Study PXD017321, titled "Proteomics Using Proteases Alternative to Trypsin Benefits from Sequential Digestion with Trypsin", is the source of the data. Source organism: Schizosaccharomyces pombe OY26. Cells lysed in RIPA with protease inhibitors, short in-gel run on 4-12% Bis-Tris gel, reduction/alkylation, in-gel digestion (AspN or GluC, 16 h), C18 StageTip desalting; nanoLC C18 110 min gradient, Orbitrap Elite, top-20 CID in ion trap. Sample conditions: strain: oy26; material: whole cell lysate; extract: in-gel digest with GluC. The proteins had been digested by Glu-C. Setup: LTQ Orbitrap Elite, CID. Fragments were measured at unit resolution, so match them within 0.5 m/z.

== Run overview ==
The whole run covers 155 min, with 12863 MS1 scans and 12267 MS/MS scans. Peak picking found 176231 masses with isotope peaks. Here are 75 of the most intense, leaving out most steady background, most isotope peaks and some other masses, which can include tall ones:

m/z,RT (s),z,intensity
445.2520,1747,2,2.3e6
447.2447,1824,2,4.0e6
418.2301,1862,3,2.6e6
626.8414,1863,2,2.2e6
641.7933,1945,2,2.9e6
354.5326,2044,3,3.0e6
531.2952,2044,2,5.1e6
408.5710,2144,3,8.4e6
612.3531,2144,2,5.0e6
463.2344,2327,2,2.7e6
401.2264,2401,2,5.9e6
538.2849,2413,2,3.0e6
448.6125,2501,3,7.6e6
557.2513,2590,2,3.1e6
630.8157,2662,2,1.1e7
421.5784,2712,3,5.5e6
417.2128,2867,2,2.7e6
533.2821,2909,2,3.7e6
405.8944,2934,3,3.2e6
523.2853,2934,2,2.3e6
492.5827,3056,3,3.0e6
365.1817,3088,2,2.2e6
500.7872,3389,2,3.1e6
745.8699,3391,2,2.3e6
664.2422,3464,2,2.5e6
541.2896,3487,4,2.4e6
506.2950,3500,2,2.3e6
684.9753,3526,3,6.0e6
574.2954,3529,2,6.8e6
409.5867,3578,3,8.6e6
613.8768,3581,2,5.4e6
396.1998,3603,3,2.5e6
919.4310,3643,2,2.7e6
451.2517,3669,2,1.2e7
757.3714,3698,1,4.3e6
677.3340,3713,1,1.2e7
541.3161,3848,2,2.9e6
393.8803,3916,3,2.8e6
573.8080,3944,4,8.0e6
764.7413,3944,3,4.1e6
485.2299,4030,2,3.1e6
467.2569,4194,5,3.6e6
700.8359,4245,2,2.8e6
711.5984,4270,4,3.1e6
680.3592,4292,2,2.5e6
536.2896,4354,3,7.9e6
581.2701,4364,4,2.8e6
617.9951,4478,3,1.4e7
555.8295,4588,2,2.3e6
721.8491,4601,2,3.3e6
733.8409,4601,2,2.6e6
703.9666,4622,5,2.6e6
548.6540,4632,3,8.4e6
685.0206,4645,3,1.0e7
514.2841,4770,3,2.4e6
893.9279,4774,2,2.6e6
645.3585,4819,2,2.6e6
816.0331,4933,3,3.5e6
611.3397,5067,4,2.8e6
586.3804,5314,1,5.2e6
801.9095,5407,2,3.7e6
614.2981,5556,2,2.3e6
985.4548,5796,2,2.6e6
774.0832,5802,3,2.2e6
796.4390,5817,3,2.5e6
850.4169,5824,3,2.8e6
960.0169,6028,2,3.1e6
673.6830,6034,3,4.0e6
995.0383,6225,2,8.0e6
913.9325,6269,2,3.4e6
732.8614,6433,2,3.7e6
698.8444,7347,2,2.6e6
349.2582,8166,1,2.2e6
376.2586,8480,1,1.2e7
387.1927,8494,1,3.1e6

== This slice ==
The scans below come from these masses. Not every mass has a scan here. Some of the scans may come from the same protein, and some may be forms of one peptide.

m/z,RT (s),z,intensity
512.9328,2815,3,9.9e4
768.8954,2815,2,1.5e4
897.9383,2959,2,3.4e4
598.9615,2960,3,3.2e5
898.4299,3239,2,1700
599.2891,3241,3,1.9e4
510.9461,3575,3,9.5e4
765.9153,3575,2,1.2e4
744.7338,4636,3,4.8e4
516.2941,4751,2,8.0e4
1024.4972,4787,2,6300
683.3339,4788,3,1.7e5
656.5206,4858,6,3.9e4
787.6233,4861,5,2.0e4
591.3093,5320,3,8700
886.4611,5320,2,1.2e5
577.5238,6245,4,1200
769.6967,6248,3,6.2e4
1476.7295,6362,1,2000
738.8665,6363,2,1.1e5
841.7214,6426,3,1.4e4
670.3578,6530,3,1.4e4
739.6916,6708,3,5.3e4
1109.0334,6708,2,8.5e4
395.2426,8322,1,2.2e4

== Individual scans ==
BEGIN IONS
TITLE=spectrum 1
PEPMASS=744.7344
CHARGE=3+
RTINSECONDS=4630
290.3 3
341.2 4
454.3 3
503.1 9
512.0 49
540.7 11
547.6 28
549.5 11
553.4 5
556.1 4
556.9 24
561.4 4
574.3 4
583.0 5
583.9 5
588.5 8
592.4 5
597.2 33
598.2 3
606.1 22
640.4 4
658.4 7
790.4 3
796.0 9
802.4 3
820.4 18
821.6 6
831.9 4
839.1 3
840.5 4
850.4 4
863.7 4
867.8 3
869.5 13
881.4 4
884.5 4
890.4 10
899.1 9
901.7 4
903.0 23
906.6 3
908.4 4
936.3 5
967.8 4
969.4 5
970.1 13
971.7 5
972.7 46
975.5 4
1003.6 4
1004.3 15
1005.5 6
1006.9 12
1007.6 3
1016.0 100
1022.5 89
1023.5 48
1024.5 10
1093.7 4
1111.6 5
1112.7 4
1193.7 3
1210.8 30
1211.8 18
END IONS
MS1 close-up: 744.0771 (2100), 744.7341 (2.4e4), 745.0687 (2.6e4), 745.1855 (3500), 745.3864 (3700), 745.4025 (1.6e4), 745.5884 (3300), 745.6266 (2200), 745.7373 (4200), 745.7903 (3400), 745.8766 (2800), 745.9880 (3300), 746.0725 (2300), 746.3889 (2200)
Sequences that fit: {"LINIVTNKNTVPSDKSAFSPS": "high, 90%"}
Protein: Probable serine hydroxymethyltransferase, cytosolic (SPAC24C9.12c, O13972)
Assigned peaks: y3 at 290.3 | b3 at 341.2 | b4 at 454.3 | y10++ at 512.0 | b10-H2O++ at 547.6 | b5 at 553.4 | y11++ at 561.4 | b11-H2O++ at 597.2 | b11++ at 606.1 | y8-H2O at 820.4 | y8-H2O iso1 at 821.6 | y16++ at 840.5 | y17++ at 890.4 | y9-NH3 at 908.4 | y19++ at 1003.6 | b19++ at 1016.0 | y10 at 1022.5 | y10 iso1 at 1023.5 | b10-H2O at 1093.7 | b10 at 1111.6 | b10 iso1 at 1112.7 | b11 at 1210.8 | b11 iso1 at 1211.8

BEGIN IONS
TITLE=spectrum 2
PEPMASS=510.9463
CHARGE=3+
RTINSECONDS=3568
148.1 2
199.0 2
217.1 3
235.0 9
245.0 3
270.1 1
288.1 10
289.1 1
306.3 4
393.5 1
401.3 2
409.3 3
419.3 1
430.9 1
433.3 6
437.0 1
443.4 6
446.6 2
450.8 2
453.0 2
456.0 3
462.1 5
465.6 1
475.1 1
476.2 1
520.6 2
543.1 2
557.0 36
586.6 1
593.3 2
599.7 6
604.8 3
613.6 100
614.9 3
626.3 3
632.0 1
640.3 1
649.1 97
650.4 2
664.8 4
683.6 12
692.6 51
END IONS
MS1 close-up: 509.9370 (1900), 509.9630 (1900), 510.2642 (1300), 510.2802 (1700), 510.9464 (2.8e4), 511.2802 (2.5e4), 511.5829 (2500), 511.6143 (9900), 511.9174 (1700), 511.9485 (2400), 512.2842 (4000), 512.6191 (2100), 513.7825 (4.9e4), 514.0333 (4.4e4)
Sequences that fit: {"ADRQRSSVVLIASE": "high, 90%"}
Protein: Probable serine hydroxymethyltransferase, cytosolic (SPAC24C9.12c, O13972)
Assigned peaks: y1 at 148.1 | y2-H2O at 217.1 | y2 at 235.0 | y3-H2O at 288.1 | y3 at 306.3 | b10++ at 557.0 | b11++ at 613.6 | b12++ at 649.1 | b13-H2O++ at 683.6 | b13++ at 692.6

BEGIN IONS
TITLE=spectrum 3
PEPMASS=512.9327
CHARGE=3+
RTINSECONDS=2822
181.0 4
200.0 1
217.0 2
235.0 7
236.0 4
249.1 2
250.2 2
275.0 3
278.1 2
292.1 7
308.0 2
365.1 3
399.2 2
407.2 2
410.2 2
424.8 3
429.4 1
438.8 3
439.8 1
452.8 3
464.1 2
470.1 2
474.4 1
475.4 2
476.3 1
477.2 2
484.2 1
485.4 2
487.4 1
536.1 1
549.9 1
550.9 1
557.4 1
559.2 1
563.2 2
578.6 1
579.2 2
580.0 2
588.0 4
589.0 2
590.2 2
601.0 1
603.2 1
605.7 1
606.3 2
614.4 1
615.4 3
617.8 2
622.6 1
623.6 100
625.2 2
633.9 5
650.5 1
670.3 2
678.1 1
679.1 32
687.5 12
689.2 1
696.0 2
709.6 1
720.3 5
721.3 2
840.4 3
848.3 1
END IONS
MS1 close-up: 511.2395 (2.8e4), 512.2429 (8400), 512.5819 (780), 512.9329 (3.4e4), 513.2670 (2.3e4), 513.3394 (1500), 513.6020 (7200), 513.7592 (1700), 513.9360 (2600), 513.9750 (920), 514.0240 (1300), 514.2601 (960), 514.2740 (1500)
Sequences that fit: {"YQAQVVKNAKVC(cam)E": "very high, 99%"}
Protein: Probable serine hydroxymethyltransferase, cytosolic (SPAC24C9.12c, O13972)
Assigned peaks: b2-NH3 at 275.0 | b2 at 292.1 | y2 at 308.0 | y7++ at 424.8 | y10++ at 588.0 | b5 at 590.2 | b11++ at 615.4 | y11++ at 623.6 | y12++ at 687.5 | y6 at 720.3 | y6 iso1 at 721.3

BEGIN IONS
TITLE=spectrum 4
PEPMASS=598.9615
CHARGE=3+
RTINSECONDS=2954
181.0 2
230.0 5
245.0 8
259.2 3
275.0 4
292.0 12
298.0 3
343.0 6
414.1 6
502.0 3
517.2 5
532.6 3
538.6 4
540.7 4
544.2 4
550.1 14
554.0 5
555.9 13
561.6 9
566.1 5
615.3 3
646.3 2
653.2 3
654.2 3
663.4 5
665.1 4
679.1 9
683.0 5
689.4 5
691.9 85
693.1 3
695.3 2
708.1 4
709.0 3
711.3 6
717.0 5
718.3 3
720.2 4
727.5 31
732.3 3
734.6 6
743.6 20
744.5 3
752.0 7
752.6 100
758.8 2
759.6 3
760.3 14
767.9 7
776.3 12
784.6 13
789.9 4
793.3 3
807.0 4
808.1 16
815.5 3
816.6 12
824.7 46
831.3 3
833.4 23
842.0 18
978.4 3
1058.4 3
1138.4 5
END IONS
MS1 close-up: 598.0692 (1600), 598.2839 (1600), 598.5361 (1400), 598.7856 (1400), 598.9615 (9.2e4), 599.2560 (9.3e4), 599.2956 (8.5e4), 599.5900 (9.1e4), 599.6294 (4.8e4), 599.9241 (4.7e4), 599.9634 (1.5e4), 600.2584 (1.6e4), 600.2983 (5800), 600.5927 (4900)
Relative to scan 3, this peptide measures about 258.09 Da heavier. The peaks in common include scan 3's b2 and b11++. Shifted by that mass, divided by the ion's charge: scan 3's y6 to 978.4 (y8 here), y7++ to 554.0 (y9++ here), y10++ to 717.0 (y12++ here), y11++ to 752.6 (y13++ here), y12++ to 816.6 (y14++ here).
Sequences that fit: {"YQAQVVKNAKVC(cam)EEE": "very high, 99%"}
Protein: Probable serine hydroxymethyltransferase, cytosolic (SPAC24C9.12c, O13972)
Assigned peaks: y2-H2O at 259.2 | b2 at 292.0 | b14+++ at 550.1 | y9++ at 554.0 | b11++ at 615.3 | y5 at 665.1 | b6 at 689.4 | b12++ at 695.3 | y12++ at 717.0 | y13-H2O++ at 743.6 | y13++ at 752.6 | b13++ at 760.3 | y6-NH3 at 776.3 | y6 at 793.3 | y14++ at 816.6 | b14++ at 824.7 | y8 at 978.4

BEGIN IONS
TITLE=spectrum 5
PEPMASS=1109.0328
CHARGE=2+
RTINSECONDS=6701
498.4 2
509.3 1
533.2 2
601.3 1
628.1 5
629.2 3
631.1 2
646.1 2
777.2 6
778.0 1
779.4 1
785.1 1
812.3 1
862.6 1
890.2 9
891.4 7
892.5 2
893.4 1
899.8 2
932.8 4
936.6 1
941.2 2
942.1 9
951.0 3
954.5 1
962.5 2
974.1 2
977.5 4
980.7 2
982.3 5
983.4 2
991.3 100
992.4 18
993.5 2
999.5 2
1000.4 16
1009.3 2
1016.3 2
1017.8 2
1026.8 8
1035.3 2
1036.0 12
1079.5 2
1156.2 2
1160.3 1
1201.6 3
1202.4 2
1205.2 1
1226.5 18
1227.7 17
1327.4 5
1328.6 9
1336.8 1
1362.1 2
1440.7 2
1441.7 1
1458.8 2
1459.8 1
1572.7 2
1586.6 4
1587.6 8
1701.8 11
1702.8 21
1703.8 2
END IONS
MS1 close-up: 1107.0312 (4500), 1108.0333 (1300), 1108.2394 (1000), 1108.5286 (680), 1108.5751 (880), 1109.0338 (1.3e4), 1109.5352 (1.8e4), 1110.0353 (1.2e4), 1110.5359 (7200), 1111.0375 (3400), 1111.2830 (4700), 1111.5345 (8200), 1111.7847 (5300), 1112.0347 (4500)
Sequences that fit: {"(ac)-SSNDSIMLTPLKEQDPTVAE": "very high, 99%"}
Protein: Probable serine hydroxymethyltransferase, cytosolic (SPAC24C9.12c, O13972)
Assigned peaks: b6-H2O at 628.1 | y6 at 631.1 | b6 at 646.1 | b7 at 777.2 | b8 at 890.2 | b9 at 991.3 | b9 iso1 at 992.4 | y9-NH3 at 999.5 | y9 at 1016.3 | b11 at 1201.6 | b11 iso1 at 1202.4 | y11 at 1226.5 | y11 iso1 at 1227.7 | y12 at 1327.4 | b13 at 1458.8 | b13 iso1 at 1459.8 | b14 at 1586.6 | b15 at 1701.8

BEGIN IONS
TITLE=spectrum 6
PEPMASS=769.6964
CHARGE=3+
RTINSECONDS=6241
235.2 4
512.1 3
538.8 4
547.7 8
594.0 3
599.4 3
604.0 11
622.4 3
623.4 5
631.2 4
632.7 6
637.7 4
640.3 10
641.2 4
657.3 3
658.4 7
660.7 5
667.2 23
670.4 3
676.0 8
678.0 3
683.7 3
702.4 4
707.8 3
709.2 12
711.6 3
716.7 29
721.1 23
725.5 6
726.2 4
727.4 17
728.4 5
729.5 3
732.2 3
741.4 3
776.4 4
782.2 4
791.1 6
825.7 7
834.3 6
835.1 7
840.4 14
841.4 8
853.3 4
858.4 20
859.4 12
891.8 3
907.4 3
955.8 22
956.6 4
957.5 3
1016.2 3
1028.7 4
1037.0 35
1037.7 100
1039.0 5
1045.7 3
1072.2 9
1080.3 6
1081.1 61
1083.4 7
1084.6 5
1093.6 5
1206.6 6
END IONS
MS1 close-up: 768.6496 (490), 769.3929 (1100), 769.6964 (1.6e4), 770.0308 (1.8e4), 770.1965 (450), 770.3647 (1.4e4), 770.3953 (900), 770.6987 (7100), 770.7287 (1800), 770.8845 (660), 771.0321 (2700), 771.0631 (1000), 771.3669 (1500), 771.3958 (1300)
Sequences that fit: {"NFTSRAVMDALGSVMSNKYSE": "very high, 99%"}
Protein: Probable serine hydroxymethyltransferase, cytosolic (SPAC24C9.12c, O13972)
Assigned peaks: y2 at 235.2 | b10++ at 547.7 | b11++ at 604.0 | y5-H2O at 622.4 | y5 at 640.3 | y5 iso1 at 641.2 | b13-H2O++ or b13-NH3++ at 667.2 | b13++ at 676.0 | y6-H2O at 709.2 | b20+++ at 721.1 | b14++ at 725.5 | y6 at 727.4 | y6 iso1 at 728.4 | b7 at 776.4 | b15++ at 791.1 | y7-H2O at 840.4 | y7 at 858.4 | y7 iso1 at 859.4 | b8 at 907.4 | b18++ at 955.8 | b19++ at 1037.0 | b10 at 1093.6 | b11 at 1206.6

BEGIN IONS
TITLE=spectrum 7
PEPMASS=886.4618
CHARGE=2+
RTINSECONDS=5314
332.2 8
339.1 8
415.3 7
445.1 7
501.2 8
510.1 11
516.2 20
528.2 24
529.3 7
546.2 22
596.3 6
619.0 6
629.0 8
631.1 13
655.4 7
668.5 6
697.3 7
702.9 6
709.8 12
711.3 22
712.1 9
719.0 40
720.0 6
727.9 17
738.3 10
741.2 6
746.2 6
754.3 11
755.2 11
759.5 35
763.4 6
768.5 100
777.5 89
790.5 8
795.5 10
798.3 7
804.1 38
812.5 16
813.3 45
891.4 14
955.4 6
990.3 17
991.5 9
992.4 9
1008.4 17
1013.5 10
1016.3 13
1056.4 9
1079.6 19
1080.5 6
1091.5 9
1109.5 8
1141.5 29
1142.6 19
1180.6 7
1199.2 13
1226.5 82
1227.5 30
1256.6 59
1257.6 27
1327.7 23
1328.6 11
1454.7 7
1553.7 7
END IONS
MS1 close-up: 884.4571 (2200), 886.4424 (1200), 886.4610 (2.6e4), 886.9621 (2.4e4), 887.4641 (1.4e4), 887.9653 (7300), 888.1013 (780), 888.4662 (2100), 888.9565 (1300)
Compared with scan 5, the neutral mass is about 445.14 Da lighter. The peaks in common include scan 5's y6, y9, y11 and y12. Moved by the same mass: that scan's b7 to 332.2 (b3 here), b8 to 445.1 (b4 here), b9 to 546.2 (b5 here), b13 to 1013.5 (b9 here), b14 to 1141.5 (b10 here).
Sequences that fit: {"SIMLTPLKEQDPTVAE": "very high, 99%"}
Protein: Probable serine hydroxymethyltransferase, cytosolic (SPAC24C9.12c, O13972)
Assigned peaks: b3 at 332.2 | b4 at 445.1 | y5 at 516.2 | b5-H2O at 528.2 | b5-H2O iso1 at 529.3 | b5 at 546.2 | b11++ at 629.0 | y6 at 631.1 | y12-H2O++ at 655.4 | b13-H2O++ at 719.0 | b13++ at 727.9 | b7-H2O at 738.3 | y7-H2O at 741.2 | b14-H2O++ at 768.5 | b14++ or y14-H2O++ at 777.5 | b15++ at 813.3 | b9 at 1013.5 | y9 at 1016.3 | b10 at 1141.5 | b10 iso1 at 1142.6 | y11 at 1226.5 | y11 iso1 at 1227.5 | b11 at 1256.6 | b11 iso1 at 1257.6 | y12 at 1327.7 | y12 iso1 at 1328.6 | b13 at 1454.7

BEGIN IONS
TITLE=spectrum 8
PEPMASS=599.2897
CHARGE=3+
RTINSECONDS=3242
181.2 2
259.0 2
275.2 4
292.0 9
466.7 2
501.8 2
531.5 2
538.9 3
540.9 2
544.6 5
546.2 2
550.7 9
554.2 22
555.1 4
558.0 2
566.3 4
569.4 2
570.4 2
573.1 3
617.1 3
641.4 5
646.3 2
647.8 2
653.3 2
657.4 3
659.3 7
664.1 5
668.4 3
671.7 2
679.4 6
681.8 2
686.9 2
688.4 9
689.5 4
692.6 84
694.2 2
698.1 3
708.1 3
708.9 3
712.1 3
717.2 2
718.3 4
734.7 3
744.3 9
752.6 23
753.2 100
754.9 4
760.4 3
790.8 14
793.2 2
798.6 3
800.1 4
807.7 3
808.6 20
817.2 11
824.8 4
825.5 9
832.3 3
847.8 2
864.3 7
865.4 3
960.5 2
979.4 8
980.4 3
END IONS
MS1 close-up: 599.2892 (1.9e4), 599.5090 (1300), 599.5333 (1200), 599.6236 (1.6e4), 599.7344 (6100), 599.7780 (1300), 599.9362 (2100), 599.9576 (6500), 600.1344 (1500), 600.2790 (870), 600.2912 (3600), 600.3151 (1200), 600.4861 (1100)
Relative to scan 4, this peptide measures about 0.98 Da heavier. The peaks in common include that scan's b2, b13++, y6 and y9++.
Sequences that fit: {"YQAQVVKN(deam)AKVC(cam)EEE": "high, 95%"}
Protein: Probable serine hydroxymethyltransferase, cytosolic (SPAC24C9.12c, O13972)
Assigned peaks: y2-H2O at 259.0 | b2 at 292.0 | b8++ at 466.7 | b14+++ at 550.7 | y9++ at 554.2 | y13-NH3++ or y13-H2O++ at 744.3 | y13++ at 753.2 | b13++ at 760.4 | y6 at 793.2 | y14++ at 817.2 | y7 at 864.3 | y7 iso1 at 865.4 | y8 at 979.4 | y8 iso1 at 980.4

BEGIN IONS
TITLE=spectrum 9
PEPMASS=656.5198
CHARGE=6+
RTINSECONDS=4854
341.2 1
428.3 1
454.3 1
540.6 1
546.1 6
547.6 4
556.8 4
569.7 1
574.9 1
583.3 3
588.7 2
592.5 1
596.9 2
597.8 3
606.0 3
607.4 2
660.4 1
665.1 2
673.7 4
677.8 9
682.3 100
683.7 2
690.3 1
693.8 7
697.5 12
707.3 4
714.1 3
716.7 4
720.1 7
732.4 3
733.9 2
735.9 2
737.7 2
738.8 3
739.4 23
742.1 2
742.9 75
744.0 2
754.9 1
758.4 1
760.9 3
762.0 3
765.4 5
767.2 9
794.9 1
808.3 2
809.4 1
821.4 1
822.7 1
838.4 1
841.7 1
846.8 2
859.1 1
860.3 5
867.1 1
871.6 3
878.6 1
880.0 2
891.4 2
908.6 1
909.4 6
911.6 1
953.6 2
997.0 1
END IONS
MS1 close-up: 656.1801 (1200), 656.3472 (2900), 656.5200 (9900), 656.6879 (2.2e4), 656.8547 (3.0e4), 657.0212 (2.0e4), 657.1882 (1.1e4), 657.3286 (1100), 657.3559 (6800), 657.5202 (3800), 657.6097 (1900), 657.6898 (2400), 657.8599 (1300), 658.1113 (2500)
Sequences that fit: {"LINIVTNKNTVPSDKSAFSPSGIRVGTPAMTTRGFKE": "high, 90%"}
Protein: Probable serine hydroxymethyltransferase, cytosolic (SPAC24C9.12c, O13972)
Assigned peaks: b11++ at 606.0 | b19+++ at 677.8

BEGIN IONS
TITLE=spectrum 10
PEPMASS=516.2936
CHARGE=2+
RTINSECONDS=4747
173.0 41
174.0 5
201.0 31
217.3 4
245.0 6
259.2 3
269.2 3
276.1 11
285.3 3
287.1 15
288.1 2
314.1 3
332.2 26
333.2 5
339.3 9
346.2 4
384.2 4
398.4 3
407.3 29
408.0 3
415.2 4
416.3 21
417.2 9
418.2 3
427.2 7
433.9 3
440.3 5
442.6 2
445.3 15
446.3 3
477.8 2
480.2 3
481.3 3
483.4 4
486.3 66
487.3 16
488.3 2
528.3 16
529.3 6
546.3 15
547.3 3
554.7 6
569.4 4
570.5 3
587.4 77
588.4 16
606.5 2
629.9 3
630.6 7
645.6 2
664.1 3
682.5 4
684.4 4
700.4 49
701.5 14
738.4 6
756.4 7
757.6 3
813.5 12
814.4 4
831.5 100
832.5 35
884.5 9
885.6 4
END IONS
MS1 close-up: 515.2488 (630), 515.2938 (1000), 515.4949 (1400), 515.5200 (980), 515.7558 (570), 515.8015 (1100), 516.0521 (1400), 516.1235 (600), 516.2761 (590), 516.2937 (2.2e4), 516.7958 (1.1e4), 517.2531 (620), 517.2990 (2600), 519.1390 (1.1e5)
Relative to scan 7, this peptide measures about 740.34 Da lighter. Shared peaks include that scan's b3, b4 and b5. Moved by the same mass: that scan's y9 to 276.1 (y2 here), y11 to 486.3 (y4 here), y12 to 587.4 (y5 here).
Sequences that fit: {"SIMLTPLKE": "very high, 99%"}
Protein: Probable serine hydroxymethyltransferase, cytosolic (SPAC24C9.12c, O13972)
Assigned peaks: a2 at 173.0 | b2 at 201.0 | y2-NH3 at 259.2 | y2 at 276.1 | b3-H2O at 314.1 | b3 at 332.2 | y7-H2O++ at 407.3 | y7++ at 416.3 | b4-H2O at 427.2 | b4 at 445.3 | b4 iso1 at 446.3 | y4 at 486.3 | y4 iso1 at 487.3 | b5-H2O at 528.3 | b5-H2O iso1 at 529.3 | b5 at 546.3 | b5 iso1 at 547.3 | y5-H2O at 569.4 | y5 at 587.4 | y5 iso1 at 588.4 | y6-H2O at 682.5 | y6 at 700.4 | y6 iso1 at 701.5 | b7-H2O at 738.4 | b7 at 756.4 | y7-H2O at 813.5 | y7 at 831.5 | y7 iso1 at 832.5 | b8 at 884.5 | b8 iso1 at 885.6

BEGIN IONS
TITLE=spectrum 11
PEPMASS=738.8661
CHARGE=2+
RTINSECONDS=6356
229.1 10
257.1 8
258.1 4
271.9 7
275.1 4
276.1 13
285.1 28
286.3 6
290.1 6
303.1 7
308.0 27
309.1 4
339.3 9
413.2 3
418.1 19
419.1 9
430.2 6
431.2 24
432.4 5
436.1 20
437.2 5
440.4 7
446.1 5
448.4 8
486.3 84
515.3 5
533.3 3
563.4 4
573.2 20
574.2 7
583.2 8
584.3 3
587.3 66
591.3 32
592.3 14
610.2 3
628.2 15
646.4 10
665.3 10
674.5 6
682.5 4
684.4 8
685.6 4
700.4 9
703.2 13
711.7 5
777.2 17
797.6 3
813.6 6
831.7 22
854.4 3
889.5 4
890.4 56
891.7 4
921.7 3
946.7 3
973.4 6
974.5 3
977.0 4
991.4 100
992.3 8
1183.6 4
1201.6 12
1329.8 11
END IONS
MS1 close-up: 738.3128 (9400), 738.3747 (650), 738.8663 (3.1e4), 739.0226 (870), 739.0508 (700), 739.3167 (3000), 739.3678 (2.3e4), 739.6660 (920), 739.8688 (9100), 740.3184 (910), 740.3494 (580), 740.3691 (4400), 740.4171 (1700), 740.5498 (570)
Relative to scan 5, this peptide measures about 740.33 Da lighter. Shared peaks include scan 5's b6, b7, b8, b9 and b11. Shifted by that mass: scan 5's y9 to 276.1 (y2 here), y11 to 486.3 (y4 here), y12 to 587.3 (y5 here).
Sequences that fit: {"(ac)-SSNDSIMLTPLKE": "very high, 99%"}
Protein: Probable serine hydroxymethyltransferase, cytosolic (SPAC24C9.12c, O13972)
Assigned peaks: y2 at 276.1 | a3 at 303.1 | a4 at 418.1 | b4 at 446.1 | y4 at 486.3 | b5-H2O at 515.3 | y5 at 587.3 | b6-H2O at 628.2 | b6 at 646.4 | b12++ or y12-H2O++ at 665.3 | y12++ at 674.5 | y6-H2O at 682.5 | y6 at 700.4 | b7 at 777.2 | b8 at 890.4 | b9-H2O at 973.4 | b9 at 991.4 | b9 iso1 at 992.3 | b11-H2O at 1183.6 | b11 at 1201.6 | b12 at 1329.8

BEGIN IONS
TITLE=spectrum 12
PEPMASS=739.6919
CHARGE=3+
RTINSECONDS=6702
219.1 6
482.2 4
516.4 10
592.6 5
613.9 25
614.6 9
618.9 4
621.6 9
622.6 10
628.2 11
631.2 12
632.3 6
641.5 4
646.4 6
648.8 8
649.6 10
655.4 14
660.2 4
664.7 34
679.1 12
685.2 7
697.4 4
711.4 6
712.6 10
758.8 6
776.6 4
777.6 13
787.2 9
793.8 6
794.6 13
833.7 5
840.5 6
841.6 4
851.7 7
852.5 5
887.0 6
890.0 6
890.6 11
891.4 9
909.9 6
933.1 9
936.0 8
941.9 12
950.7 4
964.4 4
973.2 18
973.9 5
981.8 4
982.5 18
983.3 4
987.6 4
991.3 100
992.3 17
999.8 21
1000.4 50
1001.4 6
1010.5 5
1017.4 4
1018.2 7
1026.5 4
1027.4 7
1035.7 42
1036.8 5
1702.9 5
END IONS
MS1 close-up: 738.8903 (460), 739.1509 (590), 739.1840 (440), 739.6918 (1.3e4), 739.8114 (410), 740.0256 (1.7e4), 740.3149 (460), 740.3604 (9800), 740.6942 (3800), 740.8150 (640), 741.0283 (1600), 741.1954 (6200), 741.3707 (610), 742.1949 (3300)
The same neutral mass as scan 5, in a different charge state and at about the same time. Recurring here: that scan's b6, b8 and y6.
Sequences that fit: {"(ac)-SSNDSIMLTPLKEQDPTVAE": "very high, 99%"}
Protein: Probable serine hydroxymethyltransferase, cytosolic (SPAC24C9.12c, O13972)
Assigned peaks: y2 at 219.1 | y5 at 516.4 | b11-H2O++ at 592.6 | y11++ at 613.9 | b6-H2O at 628.2 | y6 at 631.2 | y6 iso1 at 632.3 | b6 at 646.4 | y12-H2O++ at 655.4 | y12++ at 664.7 | y14-H2O++ or b7 at 777.6 | b15++ at 851.7 | b8 at 890.6 | b17-H2O++ or b17-NH3++ at 941.9 | b17++ at 950.7 | b18-H2O++ or b9 at 991.3 | b18++ at 1000.4 | b19++ at 1035.7

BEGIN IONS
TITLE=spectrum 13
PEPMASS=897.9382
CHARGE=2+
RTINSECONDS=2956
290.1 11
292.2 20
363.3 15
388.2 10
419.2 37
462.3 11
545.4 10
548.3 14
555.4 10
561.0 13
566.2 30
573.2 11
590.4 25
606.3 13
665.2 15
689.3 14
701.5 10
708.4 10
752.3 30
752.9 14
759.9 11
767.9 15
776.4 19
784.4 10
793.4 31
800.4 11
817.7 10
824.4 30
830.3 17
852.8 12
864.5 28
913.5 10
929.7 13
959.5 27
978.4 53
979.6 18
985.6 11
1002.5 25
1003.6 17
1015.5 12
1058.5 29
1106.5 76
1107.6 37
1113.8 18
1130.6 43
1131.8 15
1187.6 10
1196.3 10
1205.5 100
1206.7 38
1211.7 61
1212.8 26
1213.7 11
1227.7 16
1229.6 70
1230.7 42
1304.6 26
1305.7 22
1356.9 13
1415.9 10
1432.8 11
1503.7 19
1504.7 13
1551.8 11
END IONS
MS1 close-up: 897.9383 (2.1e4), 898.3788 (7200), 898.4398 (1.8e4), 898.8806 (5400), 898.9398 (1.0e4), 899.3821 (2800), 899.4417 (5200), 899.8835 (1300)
Same neutral mass as scan 4, at another charge and at about the same time. The peaks in common include scan 4's b2, b6, b13++, b14++, y5, y6, y8 and y13++.
Sequences that fit: {"YQAQVVKNAKVC(cam)EEE": "very high, 99%"}
Protein: Probable serine hydroxymethyltransferase, cytosolic (SPAC24C9.12c, O13972)
Assigned peaks: b2 at 292.2 | b3 at 363.3 | y3-H2O at 388.2 | y4 at 566.2 | b5-NH3 at 573.2 | b5 at 590.4 | y5 at 665.2 | b6 at 689.3 | y13++ at 752.3 | b13++ at 759.9 | y6 at 793.4 | b7-NH3 at 800.4 | b14++ at 824.4 | y7 at 864.5 | b8-H2O at 913.5 | y8 at 978.4 | b9 at 1002.5 | b9 iso1 at 1003.6 | y9 at 1106.5 | y9 iso1 at 1107.6 | b10 at 1130.6 | b10 iso1 at 1131.8 | y10-H2O at 1187.6 | y10 at 1205.5 | b11-H2O at 1211.7 | b11-H2O iso1 at 1212.8 | b11 at 1229.6 | b11 iso1 at 1230.7 | y11 at 1304.6 | y11 iso1 at 1305.7 | y12 at 1432.8 | y13 at 1503.7 | y13 iso1 at 1504.7

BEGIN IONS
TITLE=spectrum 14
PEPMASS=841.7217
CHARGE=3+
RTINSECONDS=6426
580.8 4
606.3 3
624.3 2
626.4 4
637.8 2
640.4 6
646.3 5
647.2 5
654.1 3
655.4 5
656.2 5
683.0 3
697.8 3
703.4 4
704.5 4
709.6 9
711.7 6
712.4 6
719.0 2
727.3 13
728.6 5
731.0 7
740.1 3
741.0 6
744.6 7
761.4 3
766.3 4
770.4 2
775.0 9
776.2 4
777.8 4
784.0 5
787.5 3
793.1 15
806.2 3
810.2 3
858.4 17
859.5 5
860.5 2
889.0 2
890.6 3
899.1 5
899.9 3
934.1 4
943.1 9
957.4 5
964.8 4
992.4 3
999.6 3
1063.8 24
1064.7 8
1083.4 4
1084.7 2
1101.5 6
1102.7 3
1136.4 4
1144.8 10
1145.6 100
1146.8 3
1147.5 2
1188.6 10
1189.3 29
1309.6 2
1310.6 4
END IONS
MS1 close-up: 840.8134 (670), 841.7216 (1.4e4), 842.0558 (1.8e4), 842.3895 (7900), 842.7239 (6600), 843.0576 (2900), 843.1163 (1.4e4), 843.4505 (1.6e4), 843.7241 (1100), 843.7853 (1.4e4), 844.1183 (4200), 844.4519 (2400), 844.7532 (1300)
Against scan 6, this peptide measures about 216.08 Da heavier. The peaks in common include that scan's y6 and y7. Shifted by that mass, divided by the ion's charge: scan 6's b7 to 992.4 (b9 here), b10 to 1309.6 (b12 here), b10++ to 655.4 (b12++ here), b18++ to 1063.8 (b20++ here), b20+++ to 793.1 (b22+++ here).
Sequences that fit: {"SENFTSRAVMDALGSVMSNKYSE": "very high, 99%"}
Protein: Probable serine hydroxymethyltransferase, cytosolic (SPAC24C9.12c, O13972)
Assigned peaks: b12++ at 655.4 | b20+++ at 709.6 | y6 at 727.3 | b15-H2O++ at 775.0 | b22+++ at 793.1 | y7 at 858.4 | y7 iso1 at 859.5 | y8 at 957.4 | b9 at 992.4 | b19++ at 999.6 | b20++ at 1063.8 | y10 at 1101.5 | y10 iso1 at 1102.7 | b22++ at 1188.6 | b12 at 1309.6

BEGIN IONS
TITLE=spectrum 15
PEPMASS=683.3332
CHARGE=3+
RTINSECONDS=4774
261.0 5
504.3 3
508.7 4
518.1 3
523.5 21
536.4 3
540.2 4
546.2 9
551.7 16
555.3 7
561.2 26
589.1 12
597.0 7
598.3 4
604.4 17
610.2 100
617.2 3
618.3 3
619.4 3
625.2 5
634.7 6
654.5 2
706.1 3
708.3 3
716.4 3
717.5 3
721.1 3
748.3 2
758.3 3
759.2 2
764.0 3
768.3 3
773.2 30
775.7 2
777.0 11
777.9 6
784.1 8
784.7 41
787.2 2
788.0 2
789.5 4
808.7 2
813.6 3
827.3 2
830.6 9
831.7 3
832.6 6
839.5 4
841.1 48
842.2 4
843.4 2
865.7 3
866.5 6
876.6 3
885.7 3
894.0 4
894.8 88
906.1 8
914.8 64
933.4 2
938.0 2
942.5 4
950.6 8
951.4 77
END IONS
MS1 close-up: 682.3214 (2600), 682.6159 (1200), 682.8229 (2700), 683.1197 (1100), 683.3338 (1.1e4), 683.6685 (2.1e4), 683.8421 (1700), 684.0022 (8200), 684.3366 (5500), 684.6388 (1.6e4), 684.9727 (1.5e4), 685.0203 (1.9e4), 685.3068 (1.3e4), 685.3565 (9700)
Sequences that fit: {"GYPGARYYGGNKFIDQIE": "very high, 99%"}
Protein: Probable serine hydroxymethyltransferase, cytosolic (SPAC24C9.12c, O13972)
Assigned peaks: y2 at 261.0 | y4 at 504.3 | y9-H2O++ at 523.5 | y10-H2O++ at 551.7 | y10++ at 561.2 | y16+++ at 610.2 | y5 at 617.2 | b14++ at 773.2 | b15++ at 830.6 | b16++ at 894.8 | y16++ at 914.8 | b17++ at 951.4

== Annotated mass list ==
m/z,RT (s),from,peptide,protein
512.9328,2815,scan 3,YQAQVVKNAKVC(cam)E,SPAC24C9.12c
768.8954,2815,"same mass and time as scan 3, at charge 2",YQAQVVKNAKVC(cam)E,SPAC24C9.12c
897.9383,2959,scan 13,YQAQVVKNAKVC(cam)EEE,SPAC24C9.12c
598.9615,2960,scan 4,YQAQVVKNAKVC(cam)EEE,SPAC24C9.12c
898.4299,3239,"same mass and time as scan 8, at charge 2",YQAQVVKN(deam)AKVC(cam)EEE,SPAC24C9.12c
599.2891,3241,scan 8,YQAQVVKN(deam)AKVC(cam)EEE,SPAC24C9.12c
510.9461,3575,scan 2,ADRQRSSVVLIASE,SPAC24C9.12c
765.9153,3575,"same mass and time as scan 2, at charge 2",ADRQRSSVVLIASE,SPAC24C9.12c
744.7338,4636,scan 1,LINIVTNKNTVPSDKSAFSPS,SPAC24C9.12c
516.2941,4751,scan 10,SIMLTPLKE,SPAC24C9.12c
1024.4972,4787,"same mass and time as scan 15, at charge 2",GYPGARYYGGNKFIDQIE,SPAC24C9.12c
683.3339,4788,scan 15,GYPGARYYGGNKFIDQIE,SPAC24C9.12c
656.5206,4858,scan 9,LINIVTNKNTVPSDKSAFSPSGIRVGTPAMTTRGFKE,SPAC24C9.12c
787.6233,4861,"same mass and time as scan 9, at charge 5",LINIVTNKNTVPSDKSAFSPSGIRVGTPAMTTRGFKE,SPAC24C9.12c
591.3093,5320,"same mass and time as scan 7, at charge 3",SIMLTPLKEQDPTVAE,SPAC24C9.12c
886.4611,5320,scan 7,SIMLTPLKEQDPTVAE,SPAC24C9.12c
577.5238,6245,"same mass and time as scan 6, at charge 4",NFTSRAVMDALGSVMSNKYSE,SPAC24C9.12c
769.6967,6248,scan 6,NFTSRAVMDALGSVMSNKYSE,SPAC24C9.12c
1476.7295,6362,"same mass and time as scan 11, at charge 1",(ac)-SSNDSIMLTPLKE,SPAC24C9.12c
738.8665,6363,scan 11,(ac)-SSNDSIMLTPLKE,SPAC24C9.12c
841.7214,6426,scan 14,SENFTSRAVMDALGSVMSNKYSE,SPAC24C9.12c
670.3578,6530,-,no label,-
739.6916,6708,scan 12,(ac)-SSNDSIMLTPLKEQDPTVAE,SPAC24C9.12c
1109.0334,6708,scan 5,(ac)-SSNDSIMLTPLKEQDPTVAE,SPAC24C9.12c
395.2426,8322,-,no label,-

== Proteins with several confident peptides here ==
- Scans 1, 2, 3, 4, 5, 6, 7, 8, 9, 10, 11, 12, 13, 14 and 15: 12 peptides of Probable serine hydroxymethyltransferase, cytosolic (SPAC24C9.12c, O13972). These scans cover residues 2-21, 27-79, 312-326 and 364-400 of its 467 residues.